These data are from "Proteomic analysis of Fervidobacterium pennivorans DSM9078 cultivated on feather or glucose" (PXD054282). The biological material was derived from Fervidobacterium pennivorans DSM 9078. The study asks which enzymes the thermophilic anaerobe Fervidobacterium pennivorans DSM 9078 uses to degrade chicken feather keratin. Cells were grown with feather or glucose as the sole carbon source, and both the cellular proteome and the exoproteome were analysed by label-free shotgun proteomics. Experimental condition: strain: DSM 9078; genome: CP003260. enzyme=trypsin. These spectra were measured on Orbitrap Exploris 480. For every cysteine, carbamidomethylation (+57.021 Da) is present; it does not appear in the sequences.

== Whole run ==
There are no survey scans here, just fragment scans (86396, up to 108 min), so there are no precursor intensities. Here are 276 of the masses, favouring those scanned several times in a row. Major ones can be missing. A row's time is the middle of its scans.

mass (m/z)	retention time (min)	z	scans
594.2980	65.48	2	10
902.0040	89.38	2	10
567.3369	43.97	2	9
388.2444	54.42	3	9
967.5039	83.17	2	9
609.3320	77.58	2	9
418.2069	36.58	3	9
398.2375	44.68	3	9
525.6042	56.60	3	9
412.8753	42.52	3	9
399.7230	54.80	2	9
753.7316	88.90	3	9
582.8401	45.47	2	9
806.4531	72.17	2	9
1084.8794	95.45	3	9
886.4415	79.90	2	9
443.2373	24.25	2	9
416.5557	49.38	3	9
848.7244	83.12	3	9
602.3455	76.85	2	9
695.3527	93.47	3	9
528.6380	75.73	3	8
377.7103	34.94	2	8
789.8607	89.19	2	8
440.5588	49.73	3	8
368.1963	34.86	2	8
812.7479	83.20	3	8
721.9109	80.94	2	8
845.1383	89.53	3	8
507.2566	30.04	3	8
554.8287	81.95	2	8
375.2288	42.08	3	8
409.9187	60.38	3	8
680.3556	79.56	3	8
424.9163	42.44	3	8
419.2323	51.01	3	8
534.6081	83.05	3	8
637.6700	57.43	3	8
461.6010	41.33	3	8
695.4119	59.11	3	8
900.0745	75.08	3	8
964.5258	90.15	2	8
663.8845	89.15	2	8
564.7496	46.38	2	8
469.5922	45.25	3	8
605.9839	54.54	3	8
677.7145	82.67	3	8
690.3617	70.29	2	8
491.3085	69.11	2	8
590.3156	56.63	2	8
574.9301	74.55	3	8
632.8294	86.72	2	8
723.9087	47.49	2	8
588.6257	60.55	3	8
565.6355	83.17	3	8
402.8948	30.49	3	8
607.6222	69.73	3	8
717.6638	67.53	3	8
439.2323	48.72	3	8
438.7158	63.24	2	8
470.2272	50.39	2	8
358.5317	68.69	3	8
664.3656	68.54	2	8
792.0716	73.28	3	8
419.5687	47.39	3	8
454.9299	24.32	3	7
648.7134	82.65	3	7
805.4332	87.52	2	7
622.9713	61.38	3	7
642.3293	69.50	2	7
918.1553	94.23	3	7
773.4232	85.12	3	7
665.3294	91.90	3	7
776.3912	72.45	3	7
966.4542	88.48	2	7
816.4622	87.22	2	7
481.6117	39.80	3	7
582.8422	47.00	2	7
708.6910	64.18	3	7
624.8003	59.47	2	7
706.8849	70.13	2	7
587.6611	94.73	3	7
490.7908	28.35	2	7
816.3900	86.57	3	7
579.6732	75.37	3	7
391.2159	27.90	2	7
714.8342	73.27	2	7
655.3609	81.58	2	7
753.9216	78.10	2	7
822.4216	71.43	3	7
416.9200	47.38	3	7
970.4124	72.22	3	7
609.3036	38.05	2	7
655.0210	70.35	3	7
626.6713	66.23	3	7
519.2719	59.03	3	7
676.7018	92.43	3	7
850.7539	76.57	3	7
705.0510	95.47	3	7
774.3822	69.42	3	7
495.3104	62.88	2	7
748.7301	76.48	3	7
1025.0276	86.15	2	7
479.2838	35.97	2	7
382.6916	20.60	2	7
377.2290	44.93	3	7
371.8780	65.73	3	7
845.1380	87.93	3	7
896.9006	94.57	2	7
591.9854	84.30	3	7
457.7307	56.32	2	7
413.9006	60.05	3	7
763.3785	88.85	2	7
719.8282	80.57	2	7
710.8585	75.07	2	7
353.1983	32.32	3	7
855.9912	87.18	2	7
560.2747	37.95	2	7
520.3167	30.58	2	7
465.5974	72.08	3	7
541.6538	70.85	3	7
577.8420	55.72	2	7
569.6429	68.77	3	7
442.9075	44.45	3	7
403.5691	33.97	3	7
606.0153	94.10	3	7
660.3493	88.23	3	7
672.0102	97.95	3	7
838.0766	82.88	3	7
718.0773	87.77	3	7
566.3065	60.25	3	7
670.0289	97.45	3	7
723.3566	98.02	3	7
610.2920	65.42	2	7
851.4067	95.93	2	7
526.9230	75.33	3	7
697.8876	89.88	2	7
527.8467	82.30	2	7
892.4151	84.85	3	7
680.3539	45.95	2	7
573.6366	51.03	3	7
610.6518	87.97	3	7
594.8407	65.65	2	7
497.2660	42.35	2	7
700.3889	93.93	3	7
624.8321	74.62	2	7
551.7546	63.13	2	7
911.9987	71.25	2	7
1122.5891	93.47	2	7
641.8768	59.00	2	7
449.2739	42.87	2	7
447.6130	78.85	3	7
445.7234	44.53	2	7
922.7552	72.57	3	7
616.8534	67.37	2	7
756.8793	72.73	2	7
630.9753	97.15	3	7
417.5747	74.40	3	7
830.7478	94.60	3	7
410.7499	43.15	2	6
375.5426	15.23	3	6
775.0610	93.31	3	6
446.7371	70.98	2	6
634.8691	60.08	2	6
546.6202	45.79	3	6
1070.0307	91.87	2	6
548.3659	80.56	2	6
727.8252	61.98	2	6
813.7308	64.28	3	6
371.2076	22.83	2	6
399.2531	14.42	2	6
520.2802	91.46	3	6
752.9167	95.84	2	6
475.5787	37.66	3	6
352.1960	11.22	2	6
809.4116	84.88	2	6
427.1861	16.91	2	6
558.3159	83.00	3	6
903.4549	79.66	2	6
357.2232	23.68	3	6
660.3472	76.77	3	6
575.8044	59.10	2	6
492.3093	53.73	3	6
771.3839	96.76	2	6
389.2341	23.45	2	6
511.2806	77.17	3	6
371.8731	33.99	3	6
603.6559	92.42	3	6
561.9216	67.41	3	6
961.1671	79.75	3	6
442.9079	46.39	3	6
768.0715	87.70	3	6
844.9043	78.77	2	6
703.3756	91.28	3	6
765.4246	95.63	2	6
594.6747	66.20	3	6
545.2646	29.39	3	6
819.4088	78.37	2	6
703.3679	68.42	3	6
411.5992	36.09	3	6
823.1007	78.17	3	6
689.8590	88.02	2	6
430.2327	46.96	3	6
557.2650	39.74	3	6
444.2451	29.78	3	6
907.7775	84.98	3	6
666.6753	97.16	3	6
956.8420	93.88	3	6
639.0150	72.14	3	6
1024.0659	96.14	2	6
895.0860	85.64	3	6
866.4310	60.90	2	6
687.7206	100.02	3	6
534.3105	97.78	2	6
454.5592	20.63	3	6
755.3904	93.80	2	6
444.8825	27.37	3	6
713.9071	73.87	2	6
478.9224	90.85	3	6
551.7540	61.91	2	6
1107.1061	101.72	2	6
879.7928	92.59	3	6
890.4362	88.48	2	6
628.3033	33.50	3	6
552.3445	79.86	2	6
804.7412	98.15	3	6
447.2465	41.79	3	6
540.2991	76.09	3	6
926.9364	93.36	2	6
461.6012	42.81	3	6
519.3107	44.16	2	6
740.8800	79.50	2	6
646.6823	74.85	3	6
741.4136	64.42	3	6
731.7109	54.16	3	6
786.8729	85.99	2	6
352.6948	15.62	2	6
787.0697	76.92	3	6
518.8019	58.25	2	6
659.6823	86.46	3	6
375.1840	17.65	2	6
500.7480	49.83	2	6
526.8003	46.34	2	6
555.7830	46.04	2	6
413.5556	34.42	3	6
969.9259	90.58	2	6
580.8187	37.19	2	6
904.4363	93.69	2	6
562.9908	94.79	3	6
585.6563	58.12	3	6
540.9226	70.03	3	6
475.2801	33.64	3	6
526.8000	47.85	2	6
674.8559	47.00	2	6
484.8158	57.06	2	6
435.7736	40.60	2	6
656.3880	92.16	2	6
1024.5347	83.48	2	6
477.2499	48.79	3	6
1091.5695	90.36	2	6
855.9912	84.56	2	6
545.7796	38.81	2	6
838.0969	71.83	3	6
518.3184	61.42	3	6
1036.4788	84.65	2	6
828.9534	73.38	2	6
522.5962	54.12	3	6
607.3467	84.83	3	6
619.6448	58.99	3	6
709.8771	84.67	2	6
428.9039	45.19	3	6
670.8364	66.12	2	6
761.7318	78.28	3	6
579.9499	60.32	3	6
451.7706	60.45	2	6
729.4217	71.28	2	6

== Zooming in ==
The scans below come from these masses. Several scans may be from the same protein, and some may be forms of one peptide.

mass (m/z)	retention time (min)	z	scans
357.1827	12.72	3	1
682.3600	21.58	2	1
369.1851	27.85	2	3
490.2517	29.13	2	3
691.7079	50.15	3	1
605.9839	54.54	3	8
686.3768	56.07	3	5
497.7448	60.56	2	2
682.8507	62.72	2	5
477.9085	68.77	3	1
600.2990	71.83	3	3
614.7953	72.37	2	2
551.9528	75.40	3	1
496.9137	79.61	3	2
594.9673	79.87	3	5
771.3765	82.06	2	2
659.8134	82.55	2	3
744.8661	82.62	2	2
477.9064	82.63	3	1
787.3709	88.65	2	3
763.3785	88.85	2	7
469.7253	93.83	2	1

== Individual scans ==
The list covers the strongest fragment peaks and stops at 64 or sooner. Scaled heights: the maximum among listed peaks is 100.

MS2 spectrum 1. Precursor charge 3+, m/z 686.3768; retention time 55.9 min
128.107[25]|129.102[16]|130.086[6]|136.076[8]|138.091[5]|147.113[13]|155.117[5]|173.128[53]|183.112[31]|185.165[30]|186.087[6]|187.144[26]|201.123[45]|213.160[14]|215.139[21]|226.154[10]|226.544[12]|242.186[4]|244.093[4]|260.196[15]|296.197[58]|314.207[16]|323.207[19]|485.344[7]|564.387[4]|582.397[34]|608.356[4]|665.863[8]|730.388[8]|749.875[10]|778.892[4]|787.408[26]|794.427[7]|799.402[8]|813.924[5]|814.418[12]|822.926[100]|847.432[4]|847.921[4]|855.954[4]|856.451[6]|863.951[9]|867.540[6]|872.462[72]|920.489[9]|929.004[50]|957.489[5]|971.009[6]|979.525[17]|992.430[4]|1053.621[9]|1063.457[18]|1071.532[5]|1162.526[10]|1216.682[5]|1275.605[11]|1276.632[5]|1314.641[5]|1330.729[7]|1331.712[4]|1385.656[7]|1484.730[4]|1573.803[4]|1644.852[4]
Peak identities: 147.11 (y1 +K), 260.20 (y2 +L), 485.34 (y4 +PK), 582.40 (y5 +P), 867.54 (y7 +RE), 1053.62 (y8 +W), 1216.68 (y9 +Y), 1330.73 (y10 +N), 665.86 (y10++), 730.39 (y11++ +E), 1573.80 (y12 +N), 787.41 (y12++), 1644.85 (y13 +A), 822.93 (y13++), 872.46 (y14++ +V), 929.00 (y15++ +L), 979.53 (y16++ +T), 201.12 (b2 +VT), 314.21 (b3 +L), 129.10 (y1-H2O), 130.09 (y1-NH3), 242.19 (y2-H2O), 778.89 (y12-NH3++), 813.92 (y13-H2O++), 814.42 (y13-NH3++), 863.95 (y14-NH3++), 920.49 (y15-NH3++), 971.01 (y16-NH3++), 183.11 (b2-H2O), 296.20 (b3-H2O), 173.13 (a2), 185.17 (int(LV-CO)), 186.09 (int(AN)), 187.14 (int(TL-CO)), 213.16 (int(LV)), 215.14 (int(TL)), 226.15 (int(PK)), 244.09 (int(NE)), 323.21 (int(PPK)), 136.08 (immonium Y)
Proposed sequence: VTLVANENYWREPPKLK (confidence 0.99)
Source protein: ABC-type dipeptide transport system, periplasmic component (Ferpe_0761, H9UBI5)

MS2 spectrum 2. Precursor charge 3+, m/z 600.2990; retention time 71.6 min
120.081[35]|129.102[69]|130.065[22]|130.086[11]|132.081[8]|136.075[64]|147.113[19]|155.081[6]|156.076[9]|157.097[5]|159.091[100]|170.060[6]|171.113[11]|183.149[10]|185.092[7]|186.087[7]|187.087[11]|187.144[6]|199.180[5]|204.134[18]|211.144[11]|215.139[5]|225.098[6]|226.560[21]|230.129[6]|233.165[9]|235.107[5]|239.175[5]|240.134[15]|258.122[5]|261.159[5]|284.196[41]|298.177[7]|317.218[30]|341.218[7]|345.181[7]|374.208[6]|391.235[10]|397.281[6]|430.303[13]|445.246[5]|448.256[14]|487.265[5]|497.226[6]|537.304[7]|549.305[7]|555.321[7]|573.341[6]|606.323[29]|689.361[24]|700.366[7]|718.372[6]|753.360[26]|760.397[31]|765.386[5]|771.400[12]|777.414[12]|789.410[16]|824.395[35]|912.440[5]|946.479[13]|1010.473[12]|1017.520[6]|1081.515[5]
Peak identities: 147.11 (y1 +K), 391.24 (y3 +PF), 448.26 (y4 +G), 549.31 (y5 +T), 606.32 (y6 +G), 753.36 (y7 +M(+15.99)), 824.40 (y8 +A), 1010.47 (y9 +W), 1081.52 (y10 +A), 345.18 (b3 +EKS), 555.32 (b5 +PL), 718.37 (b6 +Y), 789.41 (b7 +A), 129.10 (y1-H2O), 130.09 (y1-NH3), 374.21 (y3-NH3), 689.36 (y7-CH4SO), 760.40 (y8-CH4SO), 946.48 (y9-CH4SO), 497.23 (y9-NH3++), 1017.52 (y10-CH4SO), 240.13 (b2-H2O), 537.30 (b5-H2O), 700.37 (b6-H2O), 771.40 (b7-H2O), 155.08 (int(GP)), 157.10 (int(SP-CO)), 183.15 (int(PL-CO)), 185.09 (int(SP)), 211.14 (int(PL)), 230.13 (int(AW-CO)), 235.11 (int(YA)), 258.12 (int(AW)), 298.18 (int(SPL)), 445.25 (int(PLYA)), 120.08 (immonium F), 136.08 (immonium Y), 159.09 (immonium W)
Proposed sequence: EKSPLYAWAM(+15.99)GTGPFK (confidence 0.99)
Source protein: ABC-type dipeptide transport system, periplasmic component (Ferpe_0761, H9UBI5)

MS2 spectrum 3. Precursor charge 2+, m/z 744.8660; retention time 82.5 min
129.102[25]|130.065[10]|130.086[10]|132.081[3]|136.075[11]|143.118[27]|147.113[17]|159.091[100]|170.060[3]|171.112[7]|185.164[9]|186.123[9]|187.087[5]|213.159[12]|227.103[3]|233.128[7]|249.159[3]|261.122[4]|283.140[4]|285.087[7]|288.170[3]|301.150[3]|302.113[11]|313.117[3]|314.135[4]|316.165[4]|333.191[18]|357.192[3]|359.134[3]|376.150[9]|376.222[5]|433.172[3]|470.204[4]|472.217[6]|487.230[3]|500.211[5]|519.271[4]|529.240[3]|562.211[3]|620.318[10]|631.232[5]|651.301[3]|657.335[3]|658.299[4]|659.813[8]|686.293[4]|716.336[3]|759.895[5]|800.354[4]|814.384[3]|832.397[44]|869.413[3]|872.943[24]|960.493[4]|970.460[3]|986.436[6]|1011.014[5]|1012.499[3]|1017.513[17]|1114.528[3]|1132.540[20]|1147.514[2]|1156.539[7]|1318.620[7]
Peak identities: 147.11 (y1 +K), 333.19 (y2 +W), 519.27 (y3 +W), 620.32 (y4 +T), 832.40 (y6 +PD), 960.49 (y7 +K), 1017.51 (y8 +G), 1132.54 (y9 +D), 1318.62 (y10 +W), 659.81 (y10++), 171.11 (b2 +GL), 357.19 (b3 +W), 472.22 (b4 +D), 529.24 (b5 +G), 657.34 (b6 +K), 869.41 (b8 +PD), 970.46 (b9 +T), 1156.54 (b10 +W), 129.10 (y1-H2O), 130.09 (y1-NH3), 316.17 (y2-NH3), 814.38 (y6-H2O), 1114.53 (y9-H2O), 651.30 (y10-NH3++), 143.12 (a2), 186.12 (int(GK)), 301.15 (int(DGK)), 302.11 (int(WD)), 314.14 (int(PDT)), 359.13 (int(WDG)), 487.23 (int(WDGK)), 500.21 (int(PDTW)), 686.29 (int(PDTWW)), 159.09 (immonium W)
Proposed sequence: GLWDGKPDTWWK (confidence 0.99)
Source protein: ABC-type dipeptide transport system, periplasmic component (Ferpe_0761, H9UBI5)

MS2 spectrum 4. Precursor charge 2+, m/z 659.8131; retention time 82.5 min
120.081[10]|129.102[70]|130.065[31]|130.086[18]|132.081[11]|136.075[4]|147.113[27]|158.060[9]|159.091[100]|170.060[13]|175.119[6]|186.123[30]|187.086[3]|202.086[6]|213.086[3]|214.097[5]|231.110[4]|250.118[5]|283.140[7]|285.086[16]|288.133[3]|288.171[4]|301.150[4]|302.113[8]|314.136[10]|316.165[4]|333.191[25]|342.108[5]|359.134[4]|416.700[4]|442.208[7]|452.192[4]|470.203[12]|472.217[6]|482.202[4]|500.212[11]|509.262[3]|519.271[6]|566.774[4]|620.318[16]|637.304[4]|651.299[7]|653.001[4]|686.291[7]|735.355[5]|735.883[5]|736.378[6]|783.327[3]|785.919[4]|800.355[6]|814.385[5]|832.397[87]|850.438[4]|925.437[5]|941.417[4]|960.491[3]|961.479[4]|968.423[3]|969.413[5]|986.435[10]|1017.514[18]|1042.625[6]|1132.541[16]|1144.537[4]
Compared with scan 3, this peptide measures about 170.11 Da lighter. The peaks in common include that scan's y1, y2, y3, y4, y6, y7, y8 and y9. Moved by the same mass: that scan's b4 to 302.11 (b2 here), b5 to 359.13 (b3 here), b9 to 800.36 (b7 here), b10 to 986.44 (b8 here).
Peak identities: 147.11 (y1 +K), 333.19 (y2 +W), 519.27 (y3 +W), 620.32 (y4 +T), 832.40 (y6 +PD), 416.70 (y6++), 960.49 (y7 +K), 1017.51 (y8 +G), 509.26 (y8++), 1132.54 (y9 +D), 566.77 (y9++), 302.11 (b2 +WD), 359.13 (b3 +G), 800.36 (b7), 986.44 (b8 +W), 129.10 (y1-H2O), 130.09 (y1-NH3), 316.17 (y2-NH3), 814.39 (y6-H2O), 470.20 (b4-NH3), 783.33 (b7-NH3), 968.42 (b8-H2O), 969.41 (b8-NH3), 651.30 (prec-NH3++), 186.12 (int(GK)), 213.09 (int(PD)), 288.13 (int(TW)), 301.15 (int(DGK)), 314.14 (int(PDT)), 500.21 (int(PDTW)), 686.29 (int(PDTWW)), 159.09 (immonium W)
Proposed sequence: WDGKPDTWWK (confidence 0.99)
Source protein: ABC-type dipeptide transport system, periplasmic component (Ferpe_0761, H9UBI5)

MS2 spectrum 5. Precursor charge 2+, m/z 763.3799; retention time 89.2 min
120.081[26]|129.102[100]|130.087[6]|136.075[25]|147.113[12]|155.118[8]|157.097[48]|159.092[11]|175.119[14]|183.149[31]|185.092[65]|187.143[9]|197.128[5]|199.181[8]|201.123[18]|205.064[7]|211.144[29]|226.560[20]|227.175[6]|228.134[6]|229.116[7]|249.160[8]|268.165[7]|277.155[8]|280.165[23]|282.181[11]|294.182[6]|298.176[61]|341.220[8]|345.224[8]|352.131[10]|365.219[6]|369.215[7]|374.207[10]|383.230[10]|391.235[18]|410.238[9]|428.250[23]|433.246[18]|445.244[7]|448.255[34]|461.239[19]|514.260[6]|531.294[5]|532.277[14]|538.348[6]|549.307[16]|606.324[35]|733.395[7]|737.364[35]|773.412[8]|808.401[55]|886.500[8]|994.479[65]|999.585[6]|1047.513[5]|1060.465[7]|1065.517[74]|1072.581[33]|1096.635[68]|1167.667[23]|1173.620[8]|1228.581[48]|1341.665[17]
Relative to scan 2, this peptide measures about 273.13 Da lighter. Shared peaks include scan 2's y1, y3, y4, y5 and y6. Shifted by that mass: that scan's y10 to 808.40 (y8 here).
Peak identities: 147.11 (y1 +K), 294.18 (y2 +F), 391.24 (y3 +P), 448.26 (y4 +G), 549.31 (y5 +T), 606.32 (y6 +G), 737.36 (y7 +M), 808.40 (y8 +A), 994.48 (y9 +W), 1065.52 (y10 +A), 1228.58 (y11 +Y), 1341.67 (y12 +L), 185.09 (b2 +SP), 298.18 (b3 +L), 461.24 (b4 +Y), 532.28 (b5 +A), 129.10 (y1-H2O), 130.09 (y1-NH3), 277.16 (y2-NH3), 374.21 (y3-NH3), 531.29 (y5-H2O), 1047.51 (y10-H2O), 280.17 (b3-H2O), 157.10 (a2), 433.25 (a4), 183.15 (int(PL-CO)), 211.14 (int(PL)), 445.24 (int(PLYA)), 120.08 (immonium F), 136.08 (immonium Y), 159.09 (immonium W)
Proposed sequence: SPLYAWAMGTGPFK (confidence 0.99)
Source protein: ABC-type dipeptide transport system, periplasmic component (Ferpe_0761, H9UBI5)

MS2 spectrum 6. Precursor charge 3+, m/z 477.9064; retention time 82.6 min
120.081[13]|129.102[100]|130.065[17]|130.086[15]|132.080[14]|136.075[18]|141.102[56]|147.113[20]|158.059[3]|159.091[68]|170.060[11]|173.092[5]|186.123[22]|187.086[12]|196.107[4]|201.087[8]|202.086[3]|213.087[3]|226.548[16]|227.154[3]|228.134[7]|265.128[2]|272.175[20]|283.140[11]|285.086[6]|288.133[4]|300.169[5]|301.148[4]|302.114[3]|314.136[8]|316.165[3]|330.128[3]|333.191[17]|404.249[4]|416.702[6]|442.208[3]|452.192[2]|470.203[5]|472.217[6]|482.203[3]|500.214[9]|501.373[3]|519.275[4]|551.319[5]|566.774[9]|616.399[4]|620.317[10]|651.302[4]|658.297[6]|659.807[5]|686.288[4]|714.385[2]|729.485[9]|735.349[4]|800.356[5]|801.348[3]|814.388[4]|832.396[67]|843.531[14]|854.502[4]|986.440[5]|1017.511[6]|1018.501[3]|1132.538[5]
Against scan 3, this peptide measures about 57.02 Da lighter. Recurring here: scan 3's y1, y2, y3, y4, y6, y8, y9 and y10++. Moved by the same mass: scan 3's b3 to 300.17 (b2 here), b5 to 472.22 (b4 here).
Peak identities: 147.11 (y1 +K), 333.19 (y2 +W), 519.28 (y3 +W), 620.32 (y4 +T), 735.35 (y5 +D), 832.40 (y6 +P), 416.70 (y6++), 1017.51 (y8 +GK), 1132.54 (y9 +D), 566.77 (y9++), 659.81 (y10++ +W), 300.17 (b2 +LW), 472.22 (b4 +DG), 129.10 (y1-H2O), 130.09 (y1-NH3), 316.17 (y2-NH3), 814.39 (y6-H2O), 651.30 (y10-NH3++), 272.18 (a2), 301.15 (int(DGK)), 314.14 (int(PDT)), 500.21 (int(PDTW)), 686.29 (int(PDTWW)), 159.09 (immonium W)
Proposed sequence: LWDGKPDTWWK (confidence 0.99)
Source protein: ABC-type dipeptide transport system, periplasmic component (Ferpe_0761, H9UBI5)

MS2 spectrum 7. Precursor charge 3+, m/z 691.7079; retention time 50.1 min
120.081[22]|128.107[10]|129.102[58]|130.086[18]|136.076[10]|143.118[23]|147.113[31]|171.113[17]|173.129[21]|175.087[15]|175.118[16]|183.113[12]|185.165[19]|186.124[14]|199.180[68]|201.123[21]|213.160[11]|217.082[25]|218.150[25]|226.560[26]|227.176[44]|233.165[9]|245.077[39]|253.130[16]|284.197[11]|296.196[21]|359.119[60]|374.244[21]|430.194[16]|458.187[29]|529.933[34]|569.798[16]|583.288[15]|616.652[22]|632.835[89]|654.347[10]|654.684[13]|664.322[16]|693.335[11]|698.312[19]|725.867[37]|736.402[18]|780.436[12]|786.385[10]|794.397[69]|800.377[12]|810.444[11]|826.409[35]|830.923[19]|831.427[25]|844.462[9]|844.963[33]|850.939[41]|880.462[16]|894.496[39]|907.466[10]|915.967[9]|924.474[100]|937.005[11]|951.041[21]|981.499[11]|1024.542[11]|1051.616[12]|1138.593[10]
Peak identities: 147.11 (y1 +K), 830.92 (y13++), 880.46 (y14++ +V), 937.01 (y15++ +L), 201.12 (b2 +VT), 907.47 (b15++), 129.10 (y1-H2O), 130.09 (y1-NH3), 1051.62 (y8-H2O), 183.11 (b2-H2O), 296.20 (b3-H2O), 786.39 (b13-NH3++), 173.13 (a2), 136.08 (immonium Y), 831.43 (y13++ 13C)
Proposed sequence: VTLVANENYW(+15.99)REPPKLK (confidence 0.30) / other (confidence 0.70)
Source protein: ABC-type dipeptide transport system, periplasmic component (Ferpe_0761, H9UBI5), if the peptide is right

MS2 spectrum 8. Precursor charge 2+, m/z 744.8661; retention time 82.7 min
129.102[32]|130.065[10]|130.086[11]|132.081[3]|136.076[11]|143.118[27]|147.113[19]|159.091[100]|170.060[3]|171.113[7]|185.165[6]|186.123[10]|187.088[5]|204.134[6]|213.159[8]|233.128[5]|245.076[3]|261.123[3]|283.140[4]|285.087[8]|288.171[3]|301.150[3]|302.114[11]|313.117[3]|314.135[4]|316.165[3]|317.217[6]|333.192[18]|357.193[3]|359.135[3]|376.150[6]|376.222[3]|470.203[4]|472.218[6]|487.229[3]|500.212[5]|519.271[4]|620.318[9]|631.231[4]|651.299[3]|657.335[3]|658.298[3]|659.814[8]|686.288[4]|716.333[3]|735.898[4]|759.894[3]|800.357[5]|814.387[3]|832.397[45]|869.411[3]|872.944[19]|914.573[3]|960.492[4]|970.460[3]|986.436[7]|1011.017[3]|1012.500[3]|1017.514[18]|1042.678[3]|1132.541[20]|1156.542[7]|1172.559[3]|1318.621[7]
The same precursor as scan 3 and at about the same time. The peaks in common include scan 3's y3, y4, y6, y7, y8, y9, y10 and y10++.
Peak identities: 147.11 (y1 +K), 333.19 (y2 +W), 519.27 (y3 +W), 620.32 (y4 +T), 832.40 (y6 +PD), 960.49 (y7 +K), 1017.51 (y8 +G), 1132.54 (y9 +D), 1318.62 (y10 +W), 659.81 (y10++), 171.11 (b2 +GL), 357.19 (b3 +W), 472.22 (b4 +D), 657.34 (b6 +GK), 869.41 (b8 +PD), 970.46 (b9 +T), 1156.54 (b10 +W), 129.10 (y1-H2O), 130.09 (y1-NH3), 316.17 (y2-NH3), 814.39 (y6-H2O), 651.30 (y10-NH3++), 143.12 (a2), 186.12 (int(GK)), 301.15 (int(DGK)), 302.11 (int(WD)), 314.14 (int(PDT)), 359.14 (int(WDG)), 487.23 (int(WDGK)), 500.21 (int(PDTW)), 686.29 (int(PDTWW)), 159.09 (immonium W)
Proposed sequence: GLWDGKPDTWWK (confidence 0.99)
Source protein: ABC-type dipeptide transport system, periplasmic component (Ferpe_0761, H9UBI5)

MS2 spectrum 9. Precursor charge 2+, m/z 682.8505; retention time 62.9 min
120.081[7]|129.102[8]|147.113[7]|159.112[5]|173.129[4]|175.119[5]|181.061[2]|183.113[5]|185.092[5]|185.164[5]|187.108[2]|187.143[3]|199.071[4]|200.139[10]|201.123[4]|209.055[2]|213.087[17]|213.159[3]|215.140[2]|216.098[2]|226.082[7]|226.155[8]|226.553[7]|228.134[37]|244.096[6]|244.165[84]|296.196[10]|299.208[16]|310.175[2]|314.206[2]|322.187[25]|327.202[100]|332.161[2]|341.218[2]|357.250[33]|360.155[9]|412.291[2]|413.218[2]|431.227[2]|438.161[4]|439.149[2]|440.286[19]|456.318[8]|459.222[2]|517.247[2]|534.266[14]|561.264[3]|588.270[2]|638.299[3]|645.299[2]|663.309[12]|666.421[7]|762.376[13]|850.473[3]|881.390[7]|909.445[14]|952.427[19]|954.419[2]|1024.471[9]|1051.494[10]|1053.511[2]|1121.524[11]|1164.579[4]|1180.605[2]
Relative to scan 1, this peptide measures about 692.42 Da lighter. The peaks in common include scan 1's b2 and b3. Moved by the same mass: that scan's y7 to 175.12 (y1 here), y10 to 638.30 (y4 here), y12 to 881.39 (y6 here), y13 to 952.43 (y7 here).
Peak identities: 175.12 (y1 +R), 638.30 (y4 +NYW), 881.39 (y6 +NE), 952.43 (y7 +A), 1051.49 (y8 +V), 1164.58 (y9 +L), 201.12 (b2 +VT), 314.21 (b3 +L), 517.25 (y8-H2O++), 183.11 (b2-H2O), 296.20 (b3-H2O), 173.13 (a2)
Proposed sequence: VTLVANENYWR (confidence 0.90)
Source protein: ABC-type dipeptide transport system, periplasmic component (Ferpe_0761, H9UBI5)
Probably mixed in: ENPDFVEPDFR (2+, m/z 682.81): 322.19 (y2), 534.27 (y4), 663.31 (y5), 762.38 (y6), 909.45 (y7), 1024.47 (y8), 1121.52 (y9)

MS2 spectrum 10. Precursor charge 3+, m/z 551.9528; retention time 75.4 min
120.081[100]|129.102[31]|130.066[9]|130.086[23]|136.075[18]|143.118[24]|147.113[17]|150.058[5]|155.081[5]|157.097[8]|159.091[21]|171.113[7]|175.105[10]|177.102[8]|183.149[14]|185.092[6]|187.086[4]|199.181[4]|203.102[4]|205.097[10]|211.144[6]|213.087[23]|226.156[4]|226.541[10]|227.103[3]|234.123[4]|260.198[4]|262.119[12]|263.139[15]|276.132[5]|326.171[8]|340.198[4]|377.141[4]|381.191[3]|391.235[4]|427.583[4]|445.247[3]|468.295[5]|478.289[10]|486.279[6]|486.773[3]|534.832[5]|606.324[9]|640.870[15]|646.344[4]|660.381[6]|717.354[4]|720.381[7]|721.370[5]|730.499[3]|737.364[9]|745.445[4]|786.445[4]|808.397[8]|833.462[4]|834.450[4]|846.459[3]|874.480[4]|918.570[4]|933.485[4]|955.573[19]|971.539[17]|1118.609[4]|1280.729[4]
Compared with scan 5, this peptide measures about 128.09 Da heavier. The peaks in common include that scan's y1, y3, y6, y7 and y8. Moved by the same mass: scan 5's b5 to 660.38 (b6 here).
Peak identities: 147.11 (y1 +K), 391.24 (y3 +PF), 606.32 (y6 +GTG), 737.36 (y7 +M), 808.40 (y8 +A), 157.10 (b3++ +KSP), 660.38 (b6 +LYA), 846.46 (b7 +W), 129.10 (y1-H2O), 130.09 (y1-NH3), 445.25 (int(PLYA)), 120.08 (immonium F), 136.08 (immonium Y), 159.09 (immonium W)
Proposed sequence: KSPLYAWAMGTGPFK (confidence 0.99)
Source protein: ABC-type dipeptide transport system, periplasmic component (Ferpe_0761, H9UBI5)

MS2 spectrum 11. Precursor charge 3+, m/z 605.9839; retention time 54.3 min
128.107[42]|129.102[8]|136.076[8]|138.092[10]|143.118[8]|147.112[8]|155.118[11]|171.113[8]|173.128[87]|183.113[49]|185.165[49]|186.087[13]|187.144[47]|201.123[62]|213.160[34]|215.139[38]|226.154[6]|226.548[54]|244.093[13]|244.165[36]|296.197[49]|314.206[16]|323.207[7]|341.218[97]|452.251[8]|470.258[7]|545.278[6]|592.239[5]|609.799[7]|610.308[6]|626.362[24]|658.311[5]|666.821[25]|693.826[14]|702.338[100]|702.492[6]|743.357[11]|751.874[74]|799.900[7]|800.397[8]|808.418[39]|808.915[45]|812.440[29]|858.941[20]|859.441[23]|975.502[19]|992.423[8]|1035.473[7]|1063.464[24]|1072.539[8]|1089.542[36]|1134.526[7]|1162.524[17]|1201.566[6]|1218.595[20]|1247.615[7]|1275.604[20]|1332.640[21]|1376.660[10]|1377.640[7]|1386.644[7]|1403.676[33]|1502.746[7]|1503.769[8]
Against scan 1, the neutral mass is about 241.18 Da lighter. Shared peaks include that scan's b2, b3 and y1. Shifted by that mass: scan 1's y4 to 244.17 (y2 here), y5 to 341.22 (y3 here), y7 to 626.36 (y5 here), y8 to 812.44 (y6 here), y9 to 975.50 (y7 here).
Peak identities: 147.11 (y1 +K), 244.17 (y2 +P), 341.22 (y3 +P), 171.11 (y3++), 470.26 (y4 +E), 626.36 (y5 +R), 812.44 (y6 +W), 975.50 (y7 +Y), 1089.54 (y8 +N), 545.28 (y8++), 1218.60 (y9 +E), 609.80 (y9++), 1332.64 (y10 +N), 666.82 (y10++), 1403.68 (y11 +A), 702.34 (y11++), 1502.75 (y12 +V), 751.87 (y12++), 808.42 (y13++ +L), 858.94 (y14++ +T), 201.12 (b2 +VT), 314.21 (b3 +L), 129.10 (y1-H2O), 226.15 (y2-H2O), 323.21 (y3-H2O), 452.25 (y4-H2O), 1201.57 (y9-NH3), 658.31 (y10-NH3++), 1386.64 (y11-NH3), 693.83 (y11-NH3++), 743.36 (y12-NH3++), 799.90 (y13-NH3++), 183.11 (b2-H2O), 296.20 (b3-H2O), 173.13 (a2), 185.17 (int(LV-CO)), 186.09 (int(AN)), 187.14 (int(TL-CO)), 213.16 (int(LV)), 215.14 (int(TL)), 244.09 (int(NE)), 136.08 (immonium Y), 800.40 (y13-NH3++ 13C), 808.92 (y13++ 13C), 859.44 (y14++ 13C)
Proposed sequence: VTLVANENYWREPPK (confidence 0.99)
Source protein: ABC-type dipeptide transport system, periplasmic component (Ferpe_0761, H9UBI5)

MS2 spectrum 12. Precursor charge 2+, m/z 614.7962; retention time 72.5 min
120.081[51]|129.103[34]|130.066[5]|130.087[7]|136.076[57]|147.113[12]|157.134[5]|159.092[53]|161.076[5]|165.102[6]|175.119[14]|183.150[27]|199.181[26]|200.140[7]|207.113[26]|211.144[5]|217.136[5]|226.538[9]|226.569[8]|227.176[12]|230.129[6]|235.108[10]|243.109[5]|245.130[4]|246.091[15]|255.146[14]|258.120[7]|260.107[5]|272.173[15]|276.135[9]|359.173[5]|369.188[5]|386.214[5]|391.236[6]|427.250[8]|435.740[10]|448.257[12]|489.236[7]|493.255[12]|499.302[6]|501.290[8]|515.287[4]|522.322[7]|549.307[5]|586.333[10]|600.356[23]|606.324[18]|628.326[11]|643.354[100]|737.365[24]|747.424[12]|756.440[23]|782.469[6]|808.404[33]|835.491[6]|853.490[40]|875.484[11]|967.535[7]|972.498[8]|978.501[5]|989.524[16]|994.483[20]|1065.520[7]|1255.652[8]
Compared with scan 5, this peptide measures about 297.17 Da lighter. Recurring here: scan 5's y3, y4, y5, y6, y7, y8, y9 and y10. Moved by the same mass: that scan's b5 to 235.11 (b2 here).
Peak identities: 147.11 (y1 +K), 391.24 (y3 +PF), 448.26 (y4 +G), 549.31 (y5 +T), 606.32 (y6 +G), 737.37 (y7 +M), 369.19 (y7++), 808.40 (y8 +A), 994.48 (y9 +W), 1065.52 (y10 +A), 235.11 (b2 +YA), 129.10 (y1-H2O), 130.09 (y1-NH3), 489.24 (y9-NH3++), 207.11 (a2), 260.11 (int(AMG)), 120.08 (immonium F), 136.08 (immonium Y), 159.09 (immonium W)
Proposed sequence: YAWAMGTGPFK (confidence 0.99)
Source protein: ABC-type dipeptide transport system, periplasmic component (Ferpe_0761, H9UBI5)

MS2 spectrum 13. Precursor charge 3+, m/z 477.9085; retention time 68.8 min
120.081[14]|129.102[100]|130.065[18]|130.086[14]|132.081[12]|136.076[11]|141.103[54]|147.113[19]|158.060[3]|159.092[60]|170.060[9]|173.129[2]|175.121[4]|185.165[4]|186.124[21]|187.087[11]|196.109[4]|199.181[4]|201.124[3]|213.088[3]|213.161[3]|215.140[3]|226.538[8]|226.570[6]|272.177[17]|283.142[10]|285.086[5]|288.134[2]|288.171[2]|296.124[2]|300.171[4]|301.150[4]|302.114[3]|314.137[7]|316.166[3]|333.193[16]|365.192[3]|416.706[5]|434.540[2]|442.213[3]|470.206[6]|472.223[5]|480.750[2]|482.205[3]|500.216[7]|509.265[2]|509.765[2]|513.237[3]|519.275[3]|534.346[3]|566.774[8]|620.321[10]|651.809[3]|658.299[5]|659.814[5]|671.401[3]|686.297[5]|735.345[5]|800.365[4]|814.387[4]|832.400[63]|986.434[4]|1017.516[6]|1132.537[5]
Same precursor as scan 6, but 14 min earlier. Shared peaks include scan 6's y4, y5, y6, y6++, y8, y9, y9++ and y10++.
Peak identities: 147.11 (y1 +K), 333.19 (y2 +W), 519.28 (y3 +W), 620.32 (y4 +T), 735.35 (y5 +D), 832.40 (y6 +P), 416.71 (y6++), 480.75 (y7++ +K), 1017.52 (y8 +G), 509.27 (y8++), 1132.54 (y9 +D), 566.77 (y9++), 659.81 (y10++ +W), 300.17 (b2 +LW), 472.22 (b4 +DG), 129.10 (y1-H2O), 130.09 (y1-NH3), 316.17 (y2-NH3), 814.39 (y6-H2O), 272.18 (a2), 296.12 (int(PDT-H2O)), 301.15 (int(DGK)), 314.14 (int(PDT)), 500.22 (int(PDTW)), 686.30 (int(PDTWW)), 159.09 (immonium W), 509.77 (y8++ 13C)
Proposed sequence: LWDGKPDTWWK (confidence 0.99)
Source protein: ABC-type dipeptide transport system, periplasmic component (Ferpe_0761, H9UBI5)

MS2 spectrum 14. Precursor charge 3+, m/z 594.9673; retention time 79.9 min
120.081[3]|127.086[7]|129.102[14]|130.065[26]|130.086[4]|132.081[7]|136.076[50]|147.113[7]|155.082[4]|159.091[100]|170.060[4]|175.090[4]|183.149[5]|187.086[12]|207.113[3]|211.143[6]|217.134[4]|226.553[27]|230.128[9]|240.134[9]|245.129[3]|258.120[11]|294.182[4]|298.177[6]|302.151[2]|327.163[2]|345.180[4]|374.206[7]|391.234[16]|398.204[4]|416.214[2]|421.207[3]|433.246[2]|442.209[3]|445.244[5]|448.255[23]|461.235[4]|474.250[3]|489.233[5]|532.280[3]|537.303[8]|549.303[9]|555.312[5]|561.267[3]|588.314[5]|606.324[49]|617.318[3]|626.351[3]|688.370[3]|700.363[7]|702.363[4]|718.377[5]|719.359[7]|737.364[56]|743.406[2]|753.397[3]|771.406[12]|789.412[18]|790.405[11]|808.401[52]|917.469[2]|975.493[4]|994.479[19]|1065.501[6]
Against scan 2, the neutral mass is about 16.00 Da lighter. Shared peaks include that scan's b5, b6, b7, y1, y3, y4, y5 and y6. Shifted by that mass: scan 2's y7 to 737.36, y8 to 808.40, y9 to 994.48.
Peak identities: 147.11 (y1 +K), 294.18 (y2 +F), 391.23 (y3 +P), 448.26 (y4 +G), 549.30 (y5 +T), 606.32 (y6 +G), 737.36 (y7 +M), 808.40 (y8 +A), 994.48 (y9 +W), 345.18 (b3 +EKS), 555.31 (b5 +PL), 718.38 (b6 +Y), 789.41 (b7 +A), 975.49 (b8 +W), 129.10 (y1-H2O), 130.09 (y1-NH3), 374.21 (y3-NH3), 532.28 (y5-NH3), 588.31 (y6-H2O), 719.36 (y7-H2O), 489.23 (y9-NH3++), 240.13 (b2-H2O), 327.16 (b3-H2O), 537.30 (b5-H2O), 700.36 (b6-H2O), 771.41 (b7-H2O), 127.09 (int(GP-CO)), 155.08 (int(GP)), 183.15 (int(PL-CO)), 211.14 (int(PL)), 217.13 (int(PF-CO)), 245.13 (int(PF)), 298.18 (int(SPL)), 302.15 (int(GPF)), 445.24 (int(PLYA)), 461.24 (int(SPLY)), 702.36 (int(PLYAWA)), 120.08 (immonium F), 136.08 (immonium Y), 159.09 (immonium W)
Proposed sequence: EKSPLYAWAMGTGPFK (confidence 0.99)
Source protein: ABC-type dipeptide transport system, periplasmic component (Ferpe_0761, H9UBI5)

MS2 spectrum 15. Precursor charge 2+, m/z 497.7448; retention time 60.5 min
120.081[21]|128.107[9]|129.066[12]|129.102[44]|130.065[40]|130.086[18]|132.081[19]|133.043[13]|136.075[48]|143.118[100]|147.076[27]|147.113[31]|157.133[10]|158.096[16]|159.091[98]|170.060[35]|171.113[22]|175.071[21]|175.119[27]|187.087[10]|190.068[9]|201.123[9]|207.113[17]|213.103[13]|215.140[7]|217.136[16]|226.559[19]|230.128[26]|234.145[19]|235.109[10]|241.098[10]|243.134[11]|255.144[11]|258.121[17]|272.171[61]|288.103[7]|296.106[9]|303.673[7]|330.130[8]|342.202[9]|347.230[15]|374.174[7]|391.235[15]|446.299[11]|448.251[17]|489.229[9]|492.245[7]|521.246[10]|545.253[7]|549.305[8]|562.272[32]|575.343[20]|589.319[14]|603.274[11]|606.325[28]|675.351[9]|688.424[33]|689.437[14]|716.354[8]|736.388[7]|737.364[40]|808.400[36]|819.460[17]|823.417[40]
Compared with scan 12, this peptide measures about 234.10 Da lighter. The peaks in common include that scan's y1, y3, y4, y5, y6, y7 and y8.
Peak identities: 147.11 (y1 +K), 391.24 (y3 +PF), 448.25 (y4 +G), 549.31 (y5 +T), 606.33 (y6 +G), 737.36 (y7 +M), 808.40 (y8 +A), 258.12 (b2 +WA), 129.10 (y1-H2O), 130.09 (y1-NH3), 230.13 (a2), 489.23 (prec-NH3++), 120.08 (immonium F), 159.09 (immonium W)
Proposed sequence: WAMGTGPFK (confidence 0.99)
Source protein: ABC-type dipeptide transport system, periplasmic component (Ferpe_0761, H9UBI5)

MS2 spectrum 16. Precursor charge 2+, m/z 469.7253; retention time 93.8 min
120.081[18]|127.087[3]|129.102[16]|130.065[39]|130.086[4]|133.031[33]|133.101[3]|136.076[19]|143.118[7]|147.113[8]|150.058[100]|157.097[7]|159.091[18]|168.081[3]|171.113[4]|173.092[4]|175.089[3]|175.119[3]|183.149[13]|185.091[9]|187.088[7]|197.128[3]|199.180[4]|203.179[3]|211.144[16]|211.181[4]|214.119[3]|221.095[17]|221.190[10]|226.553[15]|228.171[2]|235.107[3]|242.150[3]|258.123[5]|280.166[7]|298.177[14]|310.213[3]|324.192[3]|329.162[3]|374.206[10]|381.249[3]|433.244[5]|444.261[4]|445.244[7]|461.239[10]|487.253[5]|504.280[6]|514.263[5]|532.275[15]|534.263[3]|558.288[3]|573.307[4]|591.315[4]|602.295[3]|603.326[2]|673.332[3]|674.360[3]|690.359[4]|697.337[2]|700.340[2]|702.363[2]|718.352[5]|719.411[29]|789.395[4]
Relative to scan 5, this peptide measures about 587.31 Da lighter. Recurring here: scan 5's b2, b3, b4 and b5. Moved by the same mass: that scan's y7 to 150.06 (y1 here), y8 to 221.10 (y2 here).
Peak identities: 150.06 (y1 +M), 221.10 (y2 +A), 185.09 (b2 +SP), 298.18 (b3 +L), 461.24 (b4 +Y), 532.28 (b5 +A), 718.35 (b6 +W), 789.40 (b7 +A), 280.17 (b3-H2O), 514.26 (b5-H2O), 700.34 (b6-H2O), 157.10 (a2), 433.24 (a4), 504.28 (a5), 690.36 (a6), 329.16 (int(AWA)), 374.21 (int(PLY)), 445.24 (int(PLYA)), 702.36 (int(PLYAWA)), 136.08 (immonium Y), 159.09 (immonium W)
Proposed sequence: SPLYAWAM (confidence 0.99)
Source protein: ABC-type dipeptide transport system, periplasmic component (Ferpe_0761, H9UBI5)

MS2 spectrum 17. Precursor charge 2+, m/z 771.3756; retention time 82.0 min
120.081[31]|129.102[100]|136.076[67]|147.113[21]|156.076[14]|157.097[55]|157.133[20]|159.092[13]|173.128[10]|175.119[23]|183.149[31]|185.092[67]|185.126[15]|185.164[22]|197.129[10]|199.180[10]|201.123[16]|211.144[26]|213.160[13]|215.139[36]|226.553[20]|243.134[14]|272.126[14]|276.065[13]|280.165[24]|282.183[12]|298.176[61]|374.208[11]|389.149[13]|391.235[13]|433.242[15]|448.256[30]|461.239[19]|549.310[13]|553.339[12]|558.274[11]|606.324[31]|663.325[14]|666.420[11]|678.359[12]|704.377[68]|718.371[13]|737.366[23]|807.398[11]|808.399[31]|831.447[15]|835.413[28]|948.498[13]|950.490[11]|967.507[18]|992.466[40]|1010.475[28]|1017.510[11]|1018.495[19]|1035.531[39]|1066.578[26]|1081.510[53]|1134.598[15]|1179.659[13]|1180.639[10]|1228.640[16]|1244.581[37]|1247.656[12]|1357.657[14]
Relative to scan 5, the neutral mass is about 15.99 Da heavier. The peaks in common include that scan's b3, b4, y1, y3, y4, y6, y7 and y8. Moved by the same mass: that scan's y9 to 1010.48, y10 to 1081.51, y11 to 1244.58, y12 to 1357.66.
Peak identities: 147.11 (y1 +K), 391.24 (y3 +PF), 448.26 (y4 +G), 606.32 (y6 +GT), 737.37 (y7 +M), 808.40 (y8 +A), 1010.48 (y9 +W(+15.99)), 1081.51 (y10 +A), 1244.58 (y11 +Y), 1357.66 (y12 +L), 185.09 (b2 +SP), 298.18 (b3 +L), 461.24 (b4 +Y), 129.10 (y1-H2O), 374.21 (y3-NH3), 992.47 (y9-H2O), 280.17 (b3-H2O), 157.10 (a2), 433.24 (a4), 183.15 (int(PL-CO)), 211.14 (int(PL)), 120.08 (immonium F), 136.08 (immonium Y), 159.09 (immonium W)
Proposed sequence: SPLYAW(+15.99)AMGTGPFK (confidence 0.65) / SPLYAWAM(+15.99)GTGPFK (confidence 0.35)
Source protein: ABC-type dipeptide transport system, periplasmic component (Ferpe_0761, H9UBI5)
Probably mixed in: EIGVDPKDIVLVSIMPCTAKK (3+, m/z 771.75): 243.13 (b2), 704.38 (y6), 835.41 (y7), 948.50 (y8), 967.51 (b9), 1035.53 (y9), 1066.58 (b10), 1134.60 (y10), 1179.66 (b11)

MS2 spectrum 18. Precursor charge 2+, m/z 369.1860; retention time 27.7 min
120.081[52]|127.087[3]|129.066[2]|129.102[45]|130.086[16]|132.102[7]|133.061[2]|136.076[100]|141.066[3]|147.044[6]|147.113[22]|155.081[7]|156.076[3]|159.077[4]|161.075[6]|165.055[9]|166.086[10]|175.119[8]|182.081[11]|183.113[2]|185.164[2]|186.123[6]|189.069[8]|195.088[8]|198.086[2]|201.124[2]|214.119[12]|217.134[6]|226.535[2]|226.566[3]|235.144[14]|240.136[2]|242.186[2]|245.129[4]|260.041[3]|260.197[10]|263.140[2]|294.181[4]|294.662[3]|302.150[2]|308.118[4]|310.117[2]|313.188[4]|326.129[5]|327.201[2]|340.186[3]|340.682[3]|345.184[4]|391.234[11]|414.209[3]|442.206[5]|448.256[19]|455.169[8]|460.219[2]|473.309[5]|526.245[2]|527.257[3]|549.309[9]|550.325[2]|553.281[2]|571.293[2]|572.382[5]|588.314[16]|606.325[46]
Against scan 15, this peptide measures about 257.12 Da lighter. Shared peaks include that scan's y1, y3, y4, y5 and y6.
Peak identities: 147.11 (y1 +K), 294.18 (y2 +F), 391.23 (y3 +P), 448.26 (y4 +G), 549.31 (y5 +T), 606.33 (y6 +G), 189.07 (b2 +MG), 129.10 (y1-H2O), 130.09 (y1-NH3), 588.31 (y6-H2O), 294.66 (y6-H2O++), 161.08 (a2), 302.15 (int(GPF)), 120.08 (immonium F)
Proposed sequence: MGTGPFK (confidence 0.99)
Source protein: ABC-type dipeptide transport system, periplasmic component (Ferpe_0761, H9UBI5)

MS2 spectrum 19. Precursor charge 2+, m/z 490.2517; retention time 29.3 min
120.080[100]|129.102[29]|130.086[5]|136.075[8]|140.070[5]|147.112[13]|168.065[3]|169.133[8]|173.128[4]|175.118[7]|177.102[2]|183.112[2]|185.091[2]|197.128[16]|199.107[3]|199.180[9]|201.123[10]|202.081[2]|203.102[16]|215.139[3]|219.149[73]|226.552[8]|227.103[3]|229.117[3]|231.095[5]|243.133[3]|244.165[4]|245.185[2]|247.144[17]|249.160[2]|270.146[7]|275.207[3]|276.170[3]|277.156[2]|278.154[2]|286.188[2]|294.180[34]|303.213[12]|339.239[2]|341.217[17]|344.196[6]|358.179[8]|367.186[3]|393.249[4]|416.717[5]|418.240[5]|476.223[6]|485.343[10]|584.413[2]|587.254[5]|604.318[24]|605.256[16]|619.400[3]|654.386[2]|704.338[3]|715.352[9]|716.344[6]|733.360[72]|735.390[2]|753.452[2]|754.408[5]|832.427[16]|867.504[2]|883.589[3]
Peak identities: 147.11 (y1 +K), 303.21 (y2 +R), 418.24 (y3 +D), 604.32 (y4 +W), 733.36 (y5 +E), 367.19 (y5++), 832.43 (y6 +V), 416.72 (y6++), 247.14 (b2 +FV), 129.10 (y1-H2O), 130.09 (y1-NH3), 286.19 (y2-NH3), 715.35 (y5-H2O), 358.18 (b3-H2O), 219.15 (a2), 201.12 (int(VE-CO)), 229.12 (int(VE)), 587.25 (int(EWDR)), 120.08 (immonium F)
Proposed sequence: FVEWDRK (confidence 0.99)
Source protein: ABC-type dipeptide transport system, periplasmic component (Ferpe_0761, H9UBI5)

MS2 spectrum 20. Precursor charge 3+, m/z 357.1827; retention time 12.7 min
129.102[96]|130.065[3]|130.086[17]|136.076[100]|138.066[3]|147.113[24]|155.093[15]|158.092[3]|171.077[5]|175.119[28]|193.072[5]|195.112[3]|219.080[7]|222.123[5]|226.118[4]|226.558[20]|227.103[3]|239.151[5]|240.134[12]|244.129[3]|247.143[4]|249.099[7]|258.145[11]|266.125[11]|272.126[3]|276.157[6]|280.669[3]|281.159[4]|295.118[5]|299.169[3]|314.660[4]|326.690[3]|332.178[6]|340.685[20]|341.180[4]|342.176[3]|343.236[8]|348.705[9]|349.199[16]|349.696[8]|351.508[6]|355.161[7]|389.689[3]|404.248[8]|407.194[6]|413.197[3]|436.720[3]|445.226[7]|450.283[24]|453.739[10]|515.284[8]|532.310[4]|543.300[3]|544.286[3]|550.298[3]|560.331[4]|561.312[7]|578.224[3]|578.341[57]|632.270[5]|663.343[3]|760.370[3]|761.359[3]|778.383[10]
Peak identities: 147.11 (y1 +K), 276.16 (y2 +E), 404.25 (y3 +K), 532.31 (y4 +Q), 663.34 (y5 +M), 332.18 (y5++), 778.38 (y6 +D), 389.69 (y6++), 453.74 (y7++ +K), 407.19 (b3 +YKD), 129.10 (y1-H2O), 130.09 (y1-NH3), 258.15 (y2-H2O), 130.07 (y2-NH3++), 515.28 (y4-NH3), 760.37 (y6-H2O), 761.36 (y6-NH3), 445.23 (y7-NH3++), 351.51 (prec-NH3+++), 136.08 (immonium Y)
Proposed sequence: YKDMQKEK (confidence 0.99)
Source protein: ABC-type dipeptide transport system, periplasmic component (Ferpe_0761, H9UBI5)

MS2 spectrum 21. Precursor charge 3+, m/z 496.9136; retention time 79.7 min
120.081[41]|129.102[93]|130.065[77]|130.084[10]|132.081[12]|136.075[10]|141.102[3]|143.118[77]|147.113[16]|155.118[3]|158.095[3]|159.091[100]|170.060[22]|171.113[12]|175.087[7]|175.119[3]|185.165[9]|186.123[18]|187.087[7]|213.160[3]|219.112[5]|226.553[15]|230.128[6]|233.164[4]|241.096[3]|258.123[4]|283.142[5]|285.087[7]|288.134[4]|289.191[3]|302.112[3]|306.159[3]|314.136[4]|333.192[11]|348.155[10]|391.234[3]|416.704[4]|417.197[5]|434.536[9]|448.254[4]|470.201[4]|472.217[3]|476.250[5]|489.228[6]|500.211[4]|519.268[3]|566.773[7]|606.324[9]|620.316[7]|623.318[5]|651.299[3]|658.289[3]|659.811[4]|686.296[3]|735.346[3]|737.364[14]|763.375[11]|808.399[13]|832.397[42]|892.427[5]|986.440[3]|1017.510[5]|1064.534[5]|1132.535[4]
Same neutral mass as scan 8, at another charge, but 3 min earlier. The peaks in common include scan 8's y1, y2, y3, y4, y6, y8, y9 and y10++.
Peak identities: 147.11 (y1 +K), 333.19 (y2 +W), 519.27 (y3 +W), 620.32 (y4 +T), 735.35 (y5 +D), 832.40 (y6 +P), 416.70 (y6++), 1017.51 (y8 +GK), 1132.54 (y9 +D), 566.77 (y9++), 659.81 (y10++ +W), 171.11 (b2 +GL), 472.22 (b4 +WD), 129.10 (y1-H2O), 130.08 (y1-NH3), 651.30 (y10-NH3++), 737.36 (b7-NH3), 143.12 (a2), 314.14 (int(PDT)), 500.21 (int(PDTW)), 686.30 (int(PDTWW)), 159.09 (immonium W)
Proposed sequence: GLWDGKPDTWWK (confidence 0.99)
Source protein: ABC-type dipeptide transport system, periplasmic component (Ferpe_0761, H9UBI5)

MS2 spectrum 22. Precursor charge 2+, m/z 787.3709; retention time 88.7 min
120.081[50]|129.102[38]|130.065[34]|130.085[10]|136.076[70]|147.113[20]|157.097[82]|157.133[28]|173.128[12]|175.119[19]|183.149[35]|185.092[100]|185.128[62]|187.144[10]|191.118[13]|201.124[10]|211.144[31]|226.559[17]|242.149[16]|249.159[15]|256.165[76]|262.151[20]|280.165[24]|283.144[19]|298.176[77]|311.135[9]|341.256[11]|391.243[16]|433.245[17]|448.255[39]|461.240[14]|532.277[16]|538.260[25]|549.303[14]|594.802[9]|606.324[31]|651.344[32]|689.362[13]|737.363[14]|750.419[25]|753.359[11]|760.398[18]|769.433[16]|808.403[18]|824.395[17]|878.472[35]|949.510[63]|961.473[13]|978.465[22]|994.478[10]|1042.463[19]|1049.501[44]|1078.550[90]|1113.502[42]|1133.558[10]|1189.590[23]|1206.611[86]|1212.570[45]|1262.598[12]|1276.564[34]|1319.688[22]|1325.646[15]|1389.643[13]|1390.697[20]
Relative to scan 5, the neutral mass is about 47.98 Da heavier. Shared peaks include scan 5's b2, b3, b4, b5, y1, y4, y5 and y6. Shifted by that mass: that scan's y9 to 1042.46, y10 to 1113.50, y11 to 1276.56, y12 to 1389.64.
Peak identities: 147.11 (y1 +K), 448.26 (y4 +GPF), 549.30 (y5 +T), 606.32 (y6 +G), 753.36 (y7 +M(+15.99)), 824.40 (y8 +A), 1042.46 (y9 +W(+31.99)), 1113.50 (y10 +A), 1276.56 (y11 +Y), 1389.64 (y12 +L), 185.09 (b2 +SP), 298.18 (b3 +L), 461.24 (b4 +Y), 532.28 (b5 +A), 129.10 (y1-H2O), 130.09 (y1-NH3), 689.36 (y7-CH4SO), 760.40 (y8-CH4SO), 978.47 (y9-CH4SO), 1049.50 (y10-CH4SO), 1212.57 (y11-CH4SO), 1325.65 (y12-CH4SO), 280.17 (b3-H2O), 157.10 (a2), 433.25 (a4), 120.08 (immonium F), 136.08 (immonium Y)
Proposed sequence: SPLYAW(+31.99)AM(+15.99)GTGPFK (confidence 0.90)
Source protein: ABC-type dipeptide transport system, periplasmic component (Ferpe_0761, H9UBI5)

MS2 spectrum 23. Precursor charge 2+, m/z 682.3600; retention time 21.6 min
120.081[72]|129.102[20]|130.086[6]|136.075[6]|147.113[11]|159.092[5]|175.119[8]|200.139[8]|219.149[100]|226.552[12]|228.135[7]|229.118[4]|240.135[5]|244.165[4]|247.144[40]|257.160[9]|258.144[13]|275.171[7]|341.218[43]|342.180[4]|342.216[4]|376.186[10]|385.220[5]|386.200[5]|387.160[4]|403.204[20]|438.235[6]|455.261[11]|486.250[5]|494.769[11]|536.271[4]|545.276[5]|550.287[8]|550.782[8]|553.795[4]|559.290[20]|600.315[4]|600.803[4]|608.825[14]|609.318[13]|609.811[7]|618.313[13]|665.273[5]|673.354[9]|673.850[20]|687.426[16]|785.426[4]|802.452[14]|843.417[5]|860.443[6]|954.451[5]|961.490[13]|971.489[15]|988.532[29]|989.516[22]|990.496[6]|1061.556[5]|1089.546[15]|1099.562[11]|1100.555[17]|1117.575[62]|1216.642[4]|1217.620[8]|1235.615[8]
Relative to scan 19, the neutral mass is about 384.22 Da heavier. Recurring here: scan 19's b2 and y1. Shifted by that mass, divided by the ion's charge: that scan's y2 to 687.43 (y5 here), y3 to 802.45 (y6 here), y4 to 988.53 (y7 here), y5 to 1117.58 (y8 here), y5++ to 559.29 (y8++ here).
Peak identities: 147.11 (y1 +K), 275.17 (y2 +Q), 687.43 (y5 +RKQ), 802.45 (y6 +D), 988.53 (y7 +W), 494.77 (y7++), 1117.58 (y8 +E), 559.29 (y8++), 1216.64 (y9 +V), 608.83 (y9++), 247.14 (b2 +FV), 376.19 (b3 +E), 961.49 (b7), 1089.55 (b8 +Q), 545.28 (b8++), 129.10 (y1-H2O), 130.09 (y1-NH3), 257.16 (y2-H2O), 258.14 (y2-NH3), 385.22 (y3-H2O), 386.20 (y3-NH3), 785.43 (y6-NH3), 1099.56 (y8-H2O), 1100.56 (y8-NH3), 550.29 (y8-H2O++), 550.78 (y8-NH3++), 600.32 (y9-NH3++), 536.27 (b8-H2O++), 219.15 (a2), 1061.56 (a8), 673.35 (prec-H2O++), 673.85 (prec-NH3++), 229.12 (int(VE)), 120.08 (immonium F), 159.09 (immonium W)
Proposed sequence: FVEWDRKQQK (confidence 0.99)
Source protein: ABC-type dipeptide transport system, periplasmic component (Ferpe_0761, H9UBI5)

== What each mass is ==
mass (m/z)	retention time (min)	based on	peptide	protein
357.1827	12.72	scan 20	YKDMQKEK	ABC-type dipeptide transport system, periplasmic component (H9UBI5)
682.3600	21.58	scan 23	FVEWDRKQQK	ABC-type dipeptide transport system, periplasmic component (H9UBI5)
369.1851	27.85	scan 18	MGTGPFK	ABC-type dipeptide transport system, periplasmic component (H9UBI5)
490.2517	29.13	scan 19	FVEWDRK	ABC-type dipeptide transport system, periplasmic component (H9UBI5)
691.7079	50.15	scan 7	VTLVANENYW(+15.99)REPPKLK (only a guess)	ABC-type dipeptide transport system, periplasmic component (H9UBI5), if the peptide is right
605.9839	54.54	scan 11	VTLVANENYWREPPK	ABC-type dipeptide transport system, periplasmic component (H9UBI5)
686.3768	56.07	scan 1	VTLVANENYWREPPKLK	ABC-type dipeptide transport system, periplasmic component (H9UBI5)
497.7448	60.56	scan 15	WAMGTGPFK	ABC-type dipeptide transport system, periplasmic component (H9UBI5)
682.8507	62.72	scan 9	VTLVANENYWR	ABC-type dipeptide transport system, periplasmic component (H9UBI5)
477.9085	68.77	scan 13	LWDGKPDTWWK	ABC-type dipeptide transport system, periplasmic component (H9UBI5)
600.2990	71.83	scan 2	EKSPLYAWAM(+15.99)GTGPFK	ABC-type dipeptide transport system, periplasmic component (H9UBI5)
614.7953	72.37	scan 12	YAWAMGTGPFK	ABC-type dipeptide transport system, periplasmic component (H9UBI5)
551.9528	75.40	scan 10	KSPLYAWAMGTGPFK	ABC-type dipeptide transport system, periplasmic component (H9UBI5)
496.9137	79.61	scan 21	GLWDGKPDTWWK	ABC-type dipeptide transport system, periplasmic component (H9UBI5)
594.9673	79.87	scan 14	EKSPLYAWAMGTGPFK	ABC-type dipeptide transport system, periplasmic component (H9UBI5)
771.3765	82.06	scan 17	SPLYAW(+15.99)AMGTGPFK (site uncertain)	ABC-type dipeptide transport system, periplasmic component (H9UBI5)
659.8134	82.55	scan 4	WDGKPDTWWK	ABC-type dipeptide transport system, periplasmic component (H9UBI5)
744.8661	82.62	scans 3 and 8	GLWDGKPDTWWK	ABC-type dipeptide transport system, periplasmic component (H9UBI5)
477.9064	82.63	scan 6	LWDGKPDTWWK	ABC-type dipeptide transport system, periplasmic component (H9UBI5)
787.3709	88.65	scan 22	SPLYAW(+31.99)AM(+15.99)GTGPFK	ABC-type dipeptide transport system, periplasmic component (H9UBI5)
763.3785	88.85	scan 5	SPLYAWAMGTGPFK	ABC-type dipeptide transport system, periplasmic component (H9UBI5)
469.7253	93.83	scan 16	SPLYAWAM	ABC-type dipeptide transport system, periplasmic component (H9UBI5)

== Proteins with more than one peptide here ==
- Scans 1, 2, 3, 4, 5, 6, 8, 9, 10, 11, 12, 13, 14, 15, 16, 17, 18, 19, 20, 21, 22 and 23: 16 peptides of ABC-type dipeptide transport system, periplasmic component (Ferpe_0761, H9UBI5). These scans cover residues 225-285 of its 615 residues. Scan 7 may belong here too.